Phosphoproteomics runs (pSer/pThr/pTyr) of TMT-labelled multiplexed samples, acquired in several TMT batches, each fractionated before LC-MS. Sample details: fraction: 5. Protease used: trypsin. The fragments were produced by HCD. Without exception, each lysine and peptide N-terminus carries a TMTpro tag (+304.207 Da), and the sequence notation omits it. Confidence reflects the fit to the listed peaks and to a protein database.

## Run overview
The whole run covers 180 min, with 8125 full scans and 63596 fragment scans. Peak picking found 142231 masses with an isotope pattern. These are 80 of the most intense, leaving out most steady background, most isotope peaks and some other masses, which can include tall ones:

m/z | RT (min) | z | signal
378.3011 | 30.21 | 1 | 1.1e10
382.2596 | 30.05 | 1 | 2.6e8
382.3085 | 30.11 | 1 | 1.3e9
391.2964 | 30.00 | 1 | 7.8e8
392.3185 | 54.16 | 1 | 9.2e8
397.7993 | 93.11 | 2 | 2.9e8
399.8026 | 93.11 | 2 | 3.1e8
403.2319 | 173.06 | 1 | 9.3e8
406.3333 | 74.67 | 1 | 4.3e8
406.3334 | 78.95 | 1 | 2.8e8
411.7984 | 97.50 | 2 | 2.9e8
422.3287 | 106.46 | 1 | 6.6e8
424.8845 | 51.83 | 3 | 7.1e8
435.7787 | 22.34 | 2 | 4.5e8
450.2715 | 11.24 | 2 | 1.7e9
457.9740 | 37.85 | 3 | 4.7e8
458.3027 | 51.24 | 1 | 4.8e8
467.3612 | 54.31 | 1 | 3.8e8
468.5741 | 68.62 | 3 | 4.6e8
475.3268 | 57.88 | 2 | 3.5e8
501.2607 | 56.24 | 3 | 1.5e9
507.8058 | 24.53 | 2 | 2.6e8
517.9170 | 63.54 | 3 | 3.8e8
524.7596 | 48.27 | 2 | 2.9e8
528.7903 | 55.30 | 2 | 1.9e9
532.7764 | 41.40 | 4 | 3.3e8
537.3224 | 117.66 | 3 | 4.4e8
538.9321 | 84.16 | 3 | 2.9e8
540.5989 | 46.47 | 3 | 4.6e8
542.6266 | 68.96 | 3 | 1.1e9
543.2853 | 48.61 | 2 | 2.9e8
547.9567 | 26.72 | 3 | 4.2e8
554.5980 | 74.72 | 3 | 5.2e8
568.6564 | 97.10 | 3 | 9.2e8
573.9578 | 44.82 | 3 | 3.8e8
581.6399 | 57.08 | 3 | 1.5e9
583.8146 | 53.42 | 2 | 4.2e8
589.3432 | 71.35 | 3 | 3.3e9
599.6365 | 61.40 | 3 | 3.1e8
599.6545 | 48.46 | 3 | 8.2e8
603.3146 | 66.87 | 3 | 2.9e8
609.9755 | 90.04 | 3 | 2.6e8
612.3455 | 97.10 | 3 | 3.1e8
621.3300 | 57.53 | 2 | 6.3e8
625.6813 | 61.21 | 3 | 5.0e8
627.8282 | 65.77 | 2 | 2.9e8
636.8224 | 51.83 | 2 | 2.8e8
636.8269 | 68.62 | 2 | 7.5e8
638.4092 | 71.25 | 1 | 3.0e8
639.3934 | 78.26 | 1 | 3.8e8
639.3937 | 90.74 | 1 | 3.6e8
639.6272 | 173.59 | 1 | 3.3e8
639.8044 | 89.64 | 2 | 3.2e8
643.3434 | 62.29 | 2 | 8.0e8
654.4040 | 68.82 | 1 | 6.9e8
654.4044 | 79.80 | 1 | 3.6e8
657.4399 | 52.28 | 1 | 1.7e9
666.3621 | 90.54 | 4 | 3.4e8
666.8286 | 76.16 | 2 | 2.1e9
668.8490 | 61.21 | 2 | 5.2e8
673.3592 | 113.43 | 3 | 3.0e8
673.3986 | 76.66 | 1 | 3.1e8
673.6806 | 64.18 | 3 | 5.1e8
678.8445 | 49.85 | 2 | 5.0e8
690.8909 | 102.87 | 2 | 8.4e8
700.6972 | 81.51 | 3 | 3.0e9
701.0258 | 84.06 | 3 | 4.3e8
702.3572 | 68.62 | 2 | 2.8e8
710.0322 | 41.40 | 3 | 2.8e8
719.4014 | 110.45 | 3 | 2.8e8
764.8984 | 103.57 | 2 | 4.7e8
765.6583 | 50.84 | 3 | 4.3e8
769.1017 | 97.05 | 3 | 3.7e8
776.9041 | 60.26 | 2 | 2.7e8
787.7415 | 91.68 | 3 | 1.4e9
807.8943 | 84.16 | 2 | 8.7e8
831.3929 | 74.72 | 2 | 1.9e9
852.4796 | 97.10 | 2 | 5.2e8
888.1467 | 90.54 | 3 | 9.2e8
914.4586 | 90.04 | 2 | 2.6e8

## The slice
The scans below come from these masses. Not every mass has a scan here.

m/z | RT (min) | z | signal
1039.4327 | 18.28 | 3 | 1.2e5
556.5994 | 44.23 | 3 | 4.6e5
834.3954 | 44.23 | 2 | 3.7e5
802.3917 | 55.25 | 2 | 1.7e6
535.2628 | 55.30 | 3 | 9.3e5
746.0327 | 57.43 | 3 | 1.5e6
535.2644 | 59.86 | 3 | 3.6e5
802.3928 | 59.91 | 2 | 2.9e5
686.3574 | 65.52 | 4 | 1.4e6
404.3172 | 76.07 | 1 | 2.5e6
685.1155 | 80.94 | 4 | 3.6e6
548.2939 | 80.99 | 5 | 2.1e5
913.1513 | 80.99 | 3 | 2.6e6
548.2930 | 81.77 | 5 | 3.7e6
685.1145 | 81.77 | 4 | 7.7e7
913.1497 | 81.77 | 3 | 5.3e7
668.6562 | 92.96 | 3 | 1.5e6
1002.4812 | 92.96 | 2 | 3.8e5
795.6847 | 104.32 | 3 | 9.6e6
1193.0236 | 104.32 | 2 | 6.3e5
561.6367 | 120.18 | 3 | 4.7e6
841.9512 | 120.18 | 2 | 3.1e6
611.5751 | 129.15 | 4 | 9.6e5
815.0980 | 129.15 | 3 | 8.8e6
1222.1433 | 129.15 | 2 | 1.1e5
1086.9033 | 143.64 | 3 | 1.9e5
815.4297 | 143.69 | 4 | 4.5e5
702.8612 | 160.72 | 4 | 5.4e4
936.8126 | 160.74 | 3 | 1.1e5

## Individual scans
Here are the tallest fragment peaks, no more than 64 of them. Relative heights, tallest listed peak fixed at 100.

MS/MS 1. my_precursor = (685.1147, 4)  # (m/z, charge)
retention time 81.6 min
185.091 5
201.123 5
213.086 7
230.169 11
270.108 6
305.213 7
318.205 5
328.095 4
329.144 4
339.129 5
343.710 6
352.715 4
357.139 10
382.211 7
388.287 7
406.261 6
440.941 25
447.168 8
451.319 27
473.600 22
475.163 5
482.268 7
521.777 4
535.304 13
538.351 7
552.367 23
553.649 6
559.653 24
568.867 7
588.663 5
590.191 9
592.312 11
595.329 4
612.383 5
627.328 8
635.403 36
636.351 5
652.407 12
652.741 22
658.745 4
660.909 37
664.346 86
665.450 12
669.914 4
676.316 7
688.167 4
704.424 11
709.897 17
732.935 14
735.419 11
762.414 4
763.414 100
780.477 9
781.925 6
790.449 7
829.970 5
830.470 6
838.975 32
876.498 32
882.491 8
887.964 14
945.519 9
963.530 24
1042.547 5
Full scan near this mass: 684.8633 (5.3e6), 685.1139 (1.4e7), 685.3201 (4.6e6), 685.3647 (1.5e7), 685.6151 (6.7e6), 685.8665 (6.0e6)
Sequence: TEEVLSPDGSPSKS[Phospho]PSK 0.99
Assignments:
ion	m/z
b4	763.414
b3	664.346
y7-98^2	660.909
y3	635.403
y11-98^2	838.975
b5	876.498
y1	451.319
b6	963.530
y7^3	473.600
y7^2	709.897
y9-98^2	732.935
y11^2	887.964
b2	535.304
y4-98	704.424
y11^3	592.312
a4	735.419
internal SPDG	357.139
b6-18	945.519
y12-98^2	882.491
cleaved tag	305.213
y5-98^2	568.867
internal PD	213.086
y2	538.351
y10-98^2	790.449
y9^2	781.925
b1	406.261
internal PDG	270.108
y6-98^2	612.383
internal LS	201.123
y3^2	318.205
a3	636.351
internal SP	185.091
y4-98^2	352.715
internal GSPS	329.144

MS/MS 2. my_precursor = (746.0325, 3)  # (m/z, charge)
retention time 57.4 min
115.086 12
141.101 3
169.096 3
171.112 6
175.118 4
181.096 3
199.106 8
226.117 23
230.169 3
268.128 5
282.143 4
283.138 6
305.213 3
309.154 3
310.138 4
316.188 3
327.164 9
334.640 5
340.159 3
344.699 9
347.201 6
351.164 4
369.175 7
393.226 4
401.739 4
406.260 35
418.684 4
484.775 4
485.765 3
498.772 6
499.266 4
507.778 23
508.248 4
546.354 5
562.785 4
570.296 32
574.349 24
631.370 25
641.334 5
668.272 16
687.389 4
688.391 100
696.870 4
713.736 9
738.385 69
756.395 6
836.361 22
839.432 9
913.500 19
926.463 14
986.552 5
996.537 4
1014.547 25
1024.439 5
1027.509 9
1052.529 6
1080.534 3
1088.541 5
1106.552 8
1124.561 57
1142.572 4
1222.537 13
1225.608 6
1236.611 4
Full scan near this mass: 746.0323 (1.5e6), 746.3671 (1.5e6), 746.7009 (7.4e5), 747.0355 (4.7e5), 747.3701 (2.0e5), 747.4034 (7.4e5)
Sequence: TPAGGPQTPTSTPAPGS[Phospho]ATR 0.95
Assignments:
ion	m/z
b5	688.391
y8-98	738.385
y12-98	1124.561
b1	406.260
y6-98	570.296
b4	631.370
b8	1014.547
b3	574.349
internal PQ	226.117
y8	836.361
b7	913.500
y6	668.272
y10-98	926.463
y12	1222.537
y9-98	839.432
y11-98	1027.509
internal PQT	327.164
internal TP	199.106
internal GPQ	283.138
y3	347.201
internal TP-28	171.112
y13-98	1225.608
a8	986.552
y7-98	641.334
y6^2	334.640
y10	1024.439
a3	546.354
b8-18	996.537
y1	175.118
internal PAGGPQ	508.248
y12-98^2	562.785
y8^2	418.684
internal GGPQ	340.159
internal PA	169.096
internal PQT-18	309.154
cleaved tag	305.213
internal PA-28	141.101
internal TP-18	181.096

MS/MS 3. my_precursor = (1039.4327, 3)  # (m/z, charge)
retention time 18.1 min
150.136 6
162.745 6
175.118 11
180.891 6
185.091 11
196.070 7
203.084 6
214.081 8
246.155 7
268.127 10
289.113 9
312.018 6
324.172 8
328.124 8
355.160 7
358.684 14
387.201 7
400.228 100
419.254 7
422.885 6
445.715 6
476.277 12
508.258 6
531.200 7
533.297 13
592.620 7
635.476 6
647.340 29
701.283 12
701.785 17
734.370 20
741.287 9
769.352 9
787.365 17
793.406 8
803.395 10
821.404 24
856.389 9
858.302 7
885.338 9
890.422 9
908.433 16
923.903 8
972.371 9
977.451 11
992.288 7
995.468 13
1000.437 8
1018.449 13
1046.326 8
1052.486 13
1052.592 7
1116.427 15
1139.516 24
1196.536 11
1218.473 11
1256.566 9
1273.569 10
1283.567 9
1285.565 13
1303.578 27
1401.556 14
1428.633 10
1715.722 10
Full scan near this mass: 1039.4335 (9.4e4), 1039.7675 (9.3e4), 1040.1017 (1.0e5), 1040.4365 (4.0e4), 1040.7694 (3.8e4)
Sequence: GGGGNSSSSGSGSGSGSGSPSTGSSGSSSS[Phospho]PGAR 0.80; alternatively GGGGNSSSSGSGSGSGSGSPSTGSSGSS[Phospho]SSPGAR 0.10; alternatively GGGGNSSSSGSGSGSGSGSPSTGSSGSSS[Phospho]SPGAR 0.05
Assignments, taking the likeliest candidate:
ion	m/z
y4	400.228
b5	647.340
y15-98	1303.578
b7	821.404
b11	1139.516
b6	734.370
y15^2 isotope	701.785
y9-98	787.365
b8	908.433
y12	1116.427
y15	1401.556
b9	995.468
y12-98	1018.449
b10	1052.486
b4	533.297
y15^2	701.283
b3	476.277
y1	175.118
b12	1196.536
b9-18	977.451
internal SP	185.091
b19	1715.722
b7-18	803.395
y9	885.338
b8-18	890.422
internal NSS	289.113
b13	1283.567
y10	972.371
y7	741.287
a7	793.406
y2	246.155
b2	419.254

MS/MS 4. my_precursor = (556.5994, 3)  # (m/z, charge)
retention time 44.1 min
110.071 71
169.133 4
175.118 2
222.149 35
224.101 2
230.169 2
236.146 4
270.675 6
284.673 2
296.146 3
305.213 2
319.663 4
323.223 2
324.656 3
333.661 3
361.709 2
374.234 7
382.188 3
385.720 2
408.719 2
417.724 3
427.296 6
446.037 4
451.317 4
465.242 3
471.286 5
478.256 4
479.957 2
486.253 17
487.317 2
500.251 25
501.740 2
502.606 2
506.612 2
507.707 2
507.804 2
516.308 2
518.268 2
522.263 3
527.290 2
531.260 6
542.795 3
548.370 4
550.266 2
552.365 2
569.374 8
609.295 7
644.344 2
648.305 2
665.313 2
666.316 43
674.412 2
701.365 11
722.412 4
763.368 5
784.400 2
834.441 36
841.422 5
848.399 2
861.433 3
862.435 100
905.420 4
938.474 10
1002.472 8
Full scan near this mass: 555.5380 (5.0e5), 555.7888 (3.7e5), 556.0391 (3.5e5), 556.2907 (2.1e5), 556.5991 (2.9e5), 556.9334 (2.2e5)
Sequence: S[Phospho]PPPGM[Oxidation]GLNQNR 0.99
Assignments:
ion	m/z
b3	666.316
y6	701.365
y9-64	938.474
y9	1002.472
y4	531.260
y8-64	841.422
b4	763.368
b2-98	471.286
y8	905.420
b5-98	722.412
y10^2	550.266
cleaved tag	305.213
b3-18	648.305
y9^2	501.740
y1	175.118
y7	848.399
y10-64^2	518.268
y5	644.344
y7-64	784.400

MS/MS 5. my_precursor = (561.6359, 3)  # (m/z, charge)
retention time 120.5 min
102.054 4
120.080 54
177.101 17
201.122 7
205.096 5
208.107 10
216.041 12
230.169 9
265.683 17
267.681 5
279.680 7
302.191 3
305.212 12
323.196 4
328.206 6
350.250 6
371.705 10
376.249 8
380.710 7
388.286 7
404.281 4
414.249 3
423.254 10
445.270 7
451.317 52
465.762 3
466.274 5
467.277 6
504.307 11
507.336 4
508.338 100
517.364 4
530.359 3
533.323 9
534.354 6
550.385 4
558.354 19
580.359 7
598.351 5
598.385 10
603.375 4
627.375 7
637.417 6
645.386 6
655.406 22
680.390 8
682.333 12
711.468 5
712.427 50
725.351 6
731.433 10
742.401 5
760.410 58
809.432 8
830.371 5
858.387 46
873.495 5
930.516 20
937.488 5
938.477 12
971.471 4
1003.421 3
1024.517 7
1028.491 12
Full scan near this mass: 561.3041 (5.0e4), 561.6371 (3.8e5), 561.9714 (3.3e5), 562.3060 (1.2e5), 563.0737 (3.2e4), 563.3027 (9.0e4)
Sequence: LDFEEFM[Oxidation]K 0.99
Assignments:
ion	m/z
immonium F	120.080
y1	451.317
b5	938.477
cleaved tag	305.212
b2	533.323
b3	680.390
b4	809.432
y2-64	534.354
y2	598.351
immonium E	102.054

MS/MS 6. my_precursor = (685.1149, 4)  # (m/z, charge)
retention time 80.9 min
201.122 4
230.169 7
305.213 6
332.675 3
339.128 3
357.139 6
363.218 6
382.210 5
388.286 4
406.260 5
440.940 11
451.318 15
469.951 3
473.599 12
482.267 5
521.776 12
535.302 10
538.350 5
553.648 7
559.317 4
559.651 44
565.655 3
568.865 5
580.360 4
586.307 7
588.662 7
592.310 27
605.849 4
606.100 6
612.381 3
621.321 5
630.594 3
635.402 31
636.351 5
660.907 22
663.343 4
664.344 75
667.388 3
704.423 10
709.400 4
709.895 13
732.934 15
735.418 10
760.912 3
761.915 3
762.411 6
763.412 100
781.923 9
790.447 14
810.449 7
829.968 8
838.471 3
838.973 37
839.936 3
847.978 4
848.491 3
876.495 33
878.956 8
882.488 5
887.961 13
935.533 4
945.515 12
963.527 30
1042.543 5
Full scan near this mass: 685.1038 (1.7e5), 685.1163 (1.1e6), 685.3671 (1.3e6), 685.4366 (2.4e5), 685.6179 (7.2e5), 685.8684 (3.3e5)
Same precursor as scan 1. The peaks in common include that scan's y1, y2, y3, y7^2, y7^3, y9^2, y11^2 and y11^3.
Sequence: TEEVLSPDGSPSKS[Phospho]PSK 0.98
Assignments:
ion	m/z
b4	763.412
b3	664.344
y11-98^2	838.973
b5	876.495
y3	635.402
b6	963.527
y11^3	592.310
y7-98^2	660.907
y9-98^2	732.934
y1	451.318
y10-98^2	790.447
y11^2	887.961
y7^2	709.895
b6-18	945.515
y7^3	473.599
a4	735.418
b2	535.302
y4-98	704.423
y9^2	781.923
y11-18^2	878.956
internal SPDG	357.139
cleaved tag	305.213
y12^3	621.321
y12-98^2	882.488
b1	406.260
y2	538.350
a3	636.351
y5-98^2	568.865
internal LS	201.122
a6	935.533
y6-98^2	612.381

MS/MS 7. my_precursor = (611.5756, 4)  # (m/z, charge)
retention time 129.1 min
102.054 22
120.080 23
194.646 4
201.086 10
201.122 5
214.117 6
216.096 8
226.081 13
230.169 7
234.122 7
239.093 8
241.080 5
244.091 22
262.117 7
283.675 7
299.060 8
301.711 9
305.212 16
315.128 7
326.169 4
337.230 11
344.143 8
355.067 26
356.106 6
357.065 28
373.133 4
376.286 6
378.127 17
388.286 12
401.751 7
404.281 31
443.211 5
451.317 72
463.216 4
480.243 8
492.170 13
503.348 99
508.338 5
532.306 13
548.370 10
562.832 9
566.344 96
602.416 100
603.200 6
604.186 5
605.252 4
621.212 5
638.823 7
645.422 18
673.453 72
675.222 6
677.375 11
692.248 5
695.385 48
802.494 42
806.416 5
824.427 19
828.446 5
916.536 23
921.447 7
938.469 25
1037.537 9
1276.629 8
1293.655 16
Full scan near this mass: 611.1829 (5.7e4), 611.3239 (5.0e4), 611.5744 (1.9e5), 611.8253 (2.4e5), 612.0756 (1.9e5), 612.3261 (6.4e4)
Sequence: VVVAENFDDIVNEEDK 0.99
Assignments:
ion	m/z
b3	602.416
b2	503.348
y2	566.344
y1	451.317
b4	673.453
y3	695.385
b5	802.494
b1	404.281
y5	938.469
b6	916.536
immonium F	120.080
internal EN	244.091
immonium E	102.054
y4	824.427
internal FDD	378.127
cleaved tag	305.212
b9	1293.655
internal EN-18	226.081
internal NFDD	492.170
y3-18	677.375
internal AE	201.086
y6	1037.537
b9-17	1276.629
internal EN-28	216.096
internal DDI	344.143
internal NF	262.117
internal NF-28	234.122
y2^2	283.675
internal AEN	315.128
a1	376.286
internal VN	214.117
y4-18	806.416
internal DDIV	443.211
internal NEE	373.133

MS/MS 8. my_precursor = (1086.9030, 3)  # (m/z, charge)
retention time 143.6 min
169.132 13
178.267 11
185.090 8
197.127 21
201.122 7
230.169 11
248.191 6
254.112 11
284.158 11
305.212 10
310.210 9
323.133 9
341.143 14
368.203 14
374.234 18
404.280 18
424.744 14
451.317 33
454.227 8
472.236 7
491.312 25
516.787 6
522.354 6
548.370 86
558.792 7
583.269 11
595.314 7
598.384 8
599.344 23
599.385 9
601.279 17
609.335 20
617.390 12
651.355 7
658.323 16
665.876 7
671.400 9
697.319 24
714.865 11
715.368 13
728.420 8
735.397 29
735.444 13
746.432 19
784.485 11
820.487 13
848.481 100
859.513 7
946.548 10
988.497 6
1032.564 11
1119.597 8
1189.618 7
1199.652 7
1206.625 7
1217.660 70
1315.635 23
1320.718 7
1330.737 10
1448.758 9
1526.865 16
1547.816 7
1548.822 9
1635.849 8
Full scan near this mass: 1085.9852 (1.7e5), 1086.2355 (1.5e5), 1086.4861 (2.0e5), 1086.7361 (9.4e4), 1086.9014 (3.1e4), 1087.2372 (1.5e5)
Sequence: VSPM[Oxidation]LPSSSLEVSPVLPSSSLES[Phospho]PK 0.99
Assignments:
ion	m/z
b5	848.481
y2	548.370
y9-98	1217.660
y1	451.317
b4	735.397
b2	491.312
y9	1315.635
internal PV	197.127
y9-98^2	609.335
y4-98	746.432
b1	404.280
y8-17^2	601.279
y9^2	658.323
y12-98	1526.865
y3	715.368
a5	820.487
internal PV-28	169.132
y3-98	617.390
y10^2	714.865
b5-64	784.485
b7	1032.564
internal VSP	284.158
cleaved tag	305.212
y10-98	1330.737
y6-98	946.548
b4-64	671.400
internal PVL	310.210
b12 isotope	1548.822
b11	1448.758
b8	1119.597
internal SP	185.090
b12	1547.816
y10-98^2	665.876
internal SL	201.122
b9	1206.625
y5-98	859.513
internal PSSSL	472.236

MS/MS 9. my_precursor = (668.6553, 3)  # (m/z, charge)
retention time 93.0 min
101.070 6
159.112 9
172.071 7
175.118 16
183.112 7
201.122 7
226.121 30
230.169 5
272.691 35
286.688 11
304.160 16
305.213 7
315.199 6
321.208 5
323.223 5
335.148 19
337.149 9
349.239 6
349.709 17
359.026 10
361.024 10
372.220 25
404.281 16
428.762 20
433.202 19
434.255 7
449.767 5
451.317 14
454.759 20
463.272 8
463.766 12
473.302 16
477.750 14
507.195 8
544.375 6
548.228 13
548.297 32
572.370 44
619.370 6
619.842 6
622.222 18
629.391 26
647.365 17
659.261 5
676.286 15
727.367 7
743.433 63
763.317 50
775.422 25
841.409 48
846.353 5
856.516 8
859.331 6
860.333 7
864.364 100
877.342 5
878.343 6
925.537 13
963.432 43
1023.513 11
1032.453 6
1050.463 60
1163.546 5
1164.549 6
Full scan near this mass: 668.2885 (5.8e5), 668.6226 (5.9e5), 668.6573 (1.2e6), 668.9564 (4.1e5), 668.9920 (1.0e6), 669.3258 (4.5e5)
Sequence: VS[Phospho]VGNLSVTSQDEER 0.99
Assignments:
ion	m/z
y7	864.364
b5-98	743.433
y9	1050.463
y6	763.317
b5	841.409
b3-98	572.370
y8	963.432
b4-98	629.391
y3	433.202
y1	175.118
b2-98	473.302
b1	404.281
y2	304.160
y5	676.286
y4	548.228
b7-18	1023.513
b6-98	856.516
internal GN	172.071
internal LS	201.122
b4	727.367
cleaved tag	305.213
internal LS-18	183.112
immonium Q	101.070
y9-18	1032.453
y10 isotope	1164.549
y10	1163.546
y7-18	846.353
y5-17	659.261

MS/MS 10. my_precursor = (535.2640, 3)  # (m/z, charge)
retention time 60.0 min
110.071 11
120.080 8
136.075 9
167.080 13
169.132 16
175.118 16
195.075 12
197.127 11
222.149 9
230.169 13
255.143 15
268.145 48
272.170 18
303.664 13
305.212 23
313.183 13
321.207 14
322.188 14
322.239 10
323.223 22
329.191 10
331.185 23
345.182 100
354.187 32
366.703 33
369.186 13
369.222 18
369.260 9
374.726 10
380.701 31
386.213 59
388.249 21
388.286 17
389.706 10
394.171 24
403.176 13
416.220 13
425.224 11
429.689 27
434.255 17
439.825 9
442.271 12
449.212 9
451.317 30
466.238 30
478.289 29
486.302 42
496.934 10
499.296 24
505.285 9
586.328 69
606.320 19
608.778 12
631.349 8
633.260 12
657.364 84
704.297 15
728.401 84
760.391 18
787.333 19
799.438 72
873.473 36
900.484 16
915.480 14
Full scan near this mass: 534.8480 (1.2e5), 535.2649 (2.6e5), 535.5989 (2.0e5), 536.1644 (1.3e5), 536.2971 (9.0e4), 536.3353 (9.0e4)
Sequence: T[Phospho]M[Oxidation]ATAAASIGGPR 0.99
Assignments:
ion	m/z
y7	657.364
y8	728.401
y9	799.438
y6	586.328
y4	386.213
y5	499.296
cleaved tag	305.212
b3-98	606.320
b4-18	787.333
y2	272.170
y10	900.484
y1	175.118
y2-17	255.143
b3	704.297
y4-17	369.186
b2	633.260
y3	329.191

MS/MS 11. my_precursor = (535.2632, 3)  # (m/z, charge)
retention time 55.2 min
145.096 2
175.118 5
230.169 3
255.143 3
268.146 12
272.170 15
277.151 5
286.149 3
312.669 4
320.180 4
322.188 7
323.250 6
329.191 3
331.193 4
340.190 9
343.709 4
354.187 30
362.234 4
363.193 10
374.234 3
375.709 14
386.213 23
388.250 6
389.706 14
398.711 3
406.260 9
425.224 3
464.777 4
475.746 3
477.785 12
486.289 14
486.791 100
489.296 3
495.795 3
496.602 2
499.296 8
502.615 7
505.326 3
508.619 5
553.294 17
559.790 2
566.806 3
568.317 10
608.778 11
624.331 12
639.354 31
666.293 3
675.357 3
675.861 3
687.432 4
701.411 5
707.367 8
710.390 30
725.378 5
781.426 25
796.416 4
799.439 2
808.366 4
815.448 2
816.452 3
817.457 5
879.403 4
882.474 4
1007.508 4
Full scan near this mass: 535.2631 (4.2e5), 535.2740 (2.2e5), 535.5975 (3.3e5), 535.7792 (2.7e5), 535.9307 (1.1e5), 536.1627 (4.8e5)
The same precursor as scan 10, but 5 min earlier. A modification may sit on another residue here, which would move the fragments between the two sites. Recurring here: scan 10's y1, y2, y3, y4 and y5.
Sequence: TM[Oxidation]ATAAAS[Phospho]IGGPR 0.99
Assignments:
ion	m/z
y7-98	639.354
y8-98	710.390
y9-98	781.426
y4	386.213
b2	553.294
y2	272.170
b3	624.331
y6-98	568.317
b1	406.260
b4-18	707.367
y5	499.296
y1	175.118
b4	725.378
b5	796.416
y8	808.366
y9	879.403
y7-98^2	320.180
y10-98	882.474
b8-98	1007.508
y6	666.293
y3	329.191
b2-64	489.296
y2-17	255.143

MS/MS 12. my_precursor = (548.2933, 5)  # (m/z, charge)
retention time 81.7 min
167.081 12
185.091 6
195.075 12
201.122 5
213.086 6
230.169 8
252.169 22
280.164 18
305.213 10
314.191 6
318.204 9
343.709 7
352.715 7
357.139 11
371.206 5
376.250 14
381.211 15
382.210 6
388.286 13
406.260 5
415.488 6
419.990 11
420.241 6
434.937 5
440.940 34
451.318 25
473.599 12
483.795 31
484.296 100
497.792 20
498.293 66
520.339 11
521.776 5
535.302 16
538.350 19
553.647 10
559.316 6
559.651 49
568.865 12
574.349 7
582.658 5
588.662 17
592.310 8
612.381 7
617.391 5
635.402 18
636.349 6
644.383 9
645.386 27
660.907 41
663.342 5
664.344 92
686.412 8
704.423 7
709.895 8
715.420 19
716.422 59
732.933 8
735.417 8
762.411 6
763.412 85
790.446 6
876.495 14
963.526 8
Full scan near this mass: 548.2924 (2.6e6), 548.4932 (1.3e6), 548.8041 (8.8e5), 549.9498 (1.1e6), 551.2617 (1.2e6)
Same neutral mass as scan 6, at another charge. The peaks in common include scan 6's b5, b6, y1, y2, y3, y7^2, y7^3 and y11^3.
Sequence: TEEVLSPDGSPSKS[Phospho]PSK 0.99
Assignments:
ion	m/z
b3	664.344
b4	763.412
y7-98^2	660.907
y1	451.318
y2	538.350
y3	635.402
b2	535.302
b5	876.495
y5-98^2	568.865
y7^3	473.599
y2-18	520.339
internal SPDG	357.139
cleaved tag	305.213
y3^2	318.204
a4	735.417
y11^3	592.310
b6	963.526
y7^2	709.895
y9-98^2	732.933
y6-98^2	612.381
y4-98	704.423
y4-98^2	352.715
a3	636.349
y10-98^2	790.446
b1	406.260
y3-18	617.391

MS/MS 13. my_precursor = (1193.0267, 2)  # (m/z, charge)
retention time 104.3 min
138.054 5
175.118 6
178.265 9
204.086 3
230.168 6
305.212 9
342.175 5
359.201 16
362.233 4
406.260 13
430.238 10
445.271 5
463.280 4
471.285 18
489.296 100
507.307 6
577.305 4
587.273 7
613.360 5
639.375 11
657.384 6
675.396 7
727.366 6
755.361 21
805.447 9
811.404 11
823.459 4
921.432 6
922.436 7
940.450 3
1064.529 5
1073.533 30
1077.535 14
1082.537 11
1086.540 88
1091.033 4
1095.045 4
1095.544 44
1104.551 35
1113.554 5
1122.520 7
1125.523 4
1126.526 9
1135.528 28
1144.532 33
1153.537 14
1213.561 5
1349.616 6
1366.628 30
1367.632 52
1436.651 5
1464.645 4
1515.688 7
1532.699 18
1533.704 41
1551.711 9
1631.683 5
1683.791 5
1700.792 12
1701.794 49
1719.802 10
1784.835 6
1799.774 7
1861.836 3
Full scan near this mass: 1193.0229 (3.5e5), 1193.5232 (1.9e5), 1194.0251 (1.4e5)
Sequence: TT[Phospho]PAPS[Phospho]PGSANESFFAPSR 0.99
Assignments:
ion	m/z
b2-98	489.296
y13	1366.628
b4	755.361
y15-98	1532.699
y3	359.201
b1	406.260
y17-98	1700.792
y7	811.404
y4	430.238
cleaved tag	305.212
b2	587.273
y8-18	922.436
b6-98	921.432
b4-98	657.384
a4	727.366
y1	175.118
y3-17	342.175
y10	1125.523
y5	577.305
y8	940.450

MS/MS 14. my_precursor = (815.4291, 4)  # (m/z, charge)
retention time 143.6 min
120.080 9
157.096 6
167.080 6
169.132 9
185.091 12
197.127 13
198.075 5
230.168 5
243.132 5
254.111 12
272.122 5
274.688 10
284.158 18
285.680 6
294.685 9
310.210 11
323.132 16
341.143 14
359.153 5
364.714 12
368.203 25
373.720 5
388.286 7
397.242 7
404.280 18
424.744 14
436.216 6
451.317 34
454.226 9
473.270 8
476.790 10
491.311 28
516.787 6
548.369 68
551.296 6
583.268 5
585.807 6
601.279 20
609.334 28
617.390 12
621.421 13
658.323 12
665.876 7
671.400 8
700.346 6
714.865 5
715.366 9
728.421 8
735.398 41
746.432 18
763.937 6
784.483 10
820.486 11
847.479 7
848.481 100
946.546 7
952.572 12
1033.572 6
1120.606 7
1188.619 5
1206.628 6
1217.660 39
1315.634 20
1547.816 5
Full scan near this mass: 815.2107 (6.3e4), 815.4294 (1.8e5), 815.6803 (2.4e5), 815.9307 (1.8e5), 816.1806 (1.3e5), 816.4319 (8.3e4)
The same neutral mass as scan 8, in a different charge state and at about the same time. Recurring here: that scan's b9, b12, y1, y2, y3, y9, y9^2 and y10^2.
Sequence: VSPM[Oxidation]LPSSSLEVSPVLPSSSLES[Phospho]PK 0.99
Assignments:
ion	m/z
b5	848.481
y2	548.369
b4	735.398
y9-98	1217.660
y1	451.317
y9-98^2	609.334
b2	491.311
y8-17^2	601.279
y9	1315.634
y4-98	746.432
internal VSP	284.158
b1	404.280
internal PV	197.127
internal SP	185.091
y3-98	617.390
y9^2	658.323
internal PSS-18	254.111
a5	820.486
internal PVL	310.210
b5-64	784.483
y2^2	274.688
internal PV-28	169.132
y3	715.366
b4-64	671.400
internal SPVL	397.242
y6-98	946.546
y10-98^2	665.876
y8-98	1120.606
y7-98	1033.572
internal SP-28	157.096
y12-98^2	763.937
internal SP-18	167.080
b9	1206.628
internal PSSS	359.153
internal PSS	272.122
y4-98^2	373.720
internal LE	243.132
b9-18	1188.619
b12	1547.816
y10^2	714.865

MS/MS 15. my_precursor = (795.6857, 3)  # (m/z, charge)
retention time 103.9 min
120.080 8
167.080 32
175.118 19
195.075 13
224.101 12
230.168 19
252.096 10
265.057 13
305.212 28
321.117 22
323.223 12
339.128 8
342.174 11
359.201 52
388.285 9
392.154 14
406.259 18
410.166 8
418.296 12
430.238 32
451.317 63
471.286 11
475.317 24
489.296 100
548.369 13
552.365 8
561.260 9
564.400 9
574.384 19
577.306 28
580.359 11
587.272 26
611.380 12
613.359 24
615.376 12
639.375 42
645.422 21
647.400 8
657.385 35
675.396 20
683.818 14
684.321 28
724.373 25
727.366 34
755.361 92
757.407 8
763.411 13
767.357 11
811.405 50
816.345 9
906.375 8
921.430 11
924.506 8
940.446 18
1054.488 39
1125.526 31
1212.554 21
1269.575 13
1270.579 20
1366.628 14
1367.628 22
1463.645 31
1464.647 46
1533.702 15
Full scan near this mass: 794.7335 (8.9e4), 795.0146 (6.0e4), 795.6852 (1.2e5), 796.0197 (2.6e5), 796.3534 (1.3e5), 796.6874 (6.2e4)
The same neutral mass as scan 13, in a different charge state and at about the same time. Shared peaks include scan 13's y1, y3, y4, y5, y7, y8, y10 and y13.
Sequence: TT[Phospho]PAPS[Phospho]PGSANESFFAPSR 0.98
Assignments:
ion	m/z
b2-98	489.296
b4	755.361
y3	359.201
y7	811.405
y9	1054.488
b4-98	657.385
a4	727.366
y4	430.238
y10	1125.526
b3	684.321
cleaved tag	305.212
y5	577.306
b2	587.272
y6	724.373
y13 isotope	1367.628
y11	1212.554
y1	175.118
b1	406.259
y8	940.446
y13^2	683.818
y13	1366.628
internal PS[Phospho]	265.057
y12	1269.575
b6-98	921.430
y3-17	342.174
immonium F	120.080

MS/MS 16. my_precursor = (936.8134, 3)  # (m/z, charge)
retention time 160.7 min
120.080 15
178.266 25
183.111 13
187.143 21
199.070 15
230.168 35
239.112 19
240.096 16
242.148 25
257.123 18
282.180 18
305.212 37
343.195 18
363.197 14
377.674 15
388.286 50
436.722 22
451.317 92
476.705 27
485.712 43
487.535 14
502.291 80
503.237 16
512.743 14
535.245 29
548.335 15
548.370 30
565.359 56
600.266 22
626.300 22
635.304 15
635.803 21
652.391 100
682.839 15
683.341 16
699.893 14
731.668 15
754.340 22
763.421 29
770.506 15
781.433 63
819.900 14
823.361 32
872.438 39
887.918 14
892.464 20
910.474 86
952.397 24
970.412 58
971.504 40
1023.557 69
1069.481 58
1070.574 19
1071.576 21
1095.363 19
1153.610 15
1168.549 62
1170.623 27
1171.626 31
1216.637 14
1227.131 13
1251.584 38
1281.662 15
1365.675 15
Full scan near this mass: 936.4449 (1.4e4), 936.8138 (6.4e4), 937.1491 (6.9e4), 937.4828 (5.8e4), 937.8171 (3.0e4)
Sequence: AGS[Phospho]PGSEVVTLQQFLEESNK 0.95
Assignments:
ion	m/z
y3	652.391
y1	451.317
y5	910.474
b3-98	502.291
y6	1023.557
y4	781.433
b9	1168.549
b7	970.412
b8	1069.481
y2	565.359
b8-98	971.504
b7-98	872.438
b10-18	1251.584
cleaved tag	305.212
b6-18	823.361
b10-98	1171.626
y4-18	763.421
y7	1170.623
internal LQ	242.148
b7-18	952.397
b5	754.340
b3	600.266
b9-98 isotope	1071.576
y5-18	892.464
b9-98	1070.574
internal QQ	257.123
internal TLQ	343.195
immonium F	120.080
y8-17	1281.662
y2-17	548.335

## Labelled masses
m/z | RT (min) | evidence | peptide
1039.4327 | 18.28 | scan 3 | GGGGNSSSSGSGSGSGSGSPSTGSSGSSSS[Phospho]PGAR (site uncertain)
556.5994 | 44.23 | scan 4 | S[Phospho]PPPGM[Oxidation]GLNQNR
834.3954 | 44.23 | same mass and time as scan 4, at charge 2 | S[Phospho]PPPGM[Oxidation]GLNQNR
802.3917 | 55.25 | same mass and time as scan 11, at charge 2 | TM[Oxidation]ATAAAS[Phospho]IGGPR
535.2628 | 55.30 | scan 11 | TM[Oxidation]ATAAAS[Phospho]IGGPR
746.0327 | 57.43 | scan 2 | TPAGGPQTPTSTPAPGS[Phospho]ATR
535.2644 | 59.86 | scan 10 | T[Phospho]M[Oxidation]ATAAASIGGPR
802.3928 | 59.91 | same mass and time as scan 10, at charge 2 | T[Phospho]M[Oxidation]ATAAASIGGPR
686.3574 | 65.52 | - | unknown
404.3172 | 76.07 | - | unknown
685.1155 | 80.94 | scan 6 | TEEVLSPDGSPSKS[Phospho]PSK
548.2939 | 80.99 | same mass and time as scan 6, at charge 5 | TEEVLSPDGSPSKS[Phospho]PSK
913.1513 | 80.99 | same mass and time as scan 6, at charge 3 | TEEVLSPDGSPSKS[Phospho]PSK
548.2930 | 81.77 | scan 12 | TEEVLSPDGSPSKS[Phospho]PSK
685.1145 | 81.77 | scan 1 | TEEVLSPDGSPSKS[Phospho]PSK
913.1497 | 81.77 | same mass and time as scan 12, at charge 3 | TEEVLSPDGSPSKS[Phospho]PSK
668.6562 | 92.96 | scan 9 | VS[Phospho]VGNLSVTSQDEER
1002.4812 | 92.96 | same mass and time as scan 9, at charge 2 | VS[Phospho]VGNLSVTSQDEER
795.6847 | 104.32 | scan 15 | TT[Phospho]PAPS[Phospho]PGSANESFFAPSR
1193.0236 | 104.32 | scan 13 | TT[Phospho]PAPS[Phospho]PGSANESFFAPSR
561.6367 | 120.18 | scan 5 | LDFEEFM[Oxidation]K
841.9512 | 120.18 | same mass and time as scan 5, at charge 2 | LDFEEFM[Oxidation]K
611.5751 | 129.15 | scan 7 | VVVAENFDDIVNEEDK
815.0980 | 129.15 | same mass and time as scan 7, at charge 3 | VVVAENFDDIVNEEDK
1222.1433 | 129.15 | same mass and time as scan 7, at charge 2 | VVVAENFDDIVNEEDK
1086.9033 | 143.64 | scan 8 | VSPM[Oxidation]LPSSSLEVSPVLPSSSLES[Phospho]PK
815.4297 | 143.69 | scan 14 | VSPM[Oxidation]LPSSSLEVSPVLPSSSLES[Phospho]PK
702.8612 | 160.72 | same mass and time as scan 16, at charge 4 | AGS[Phospho]PGSEVVTLQQFLEESNK
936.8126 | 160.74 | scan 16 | AGS[Phospho]PGSEVVTLQQFLEESNK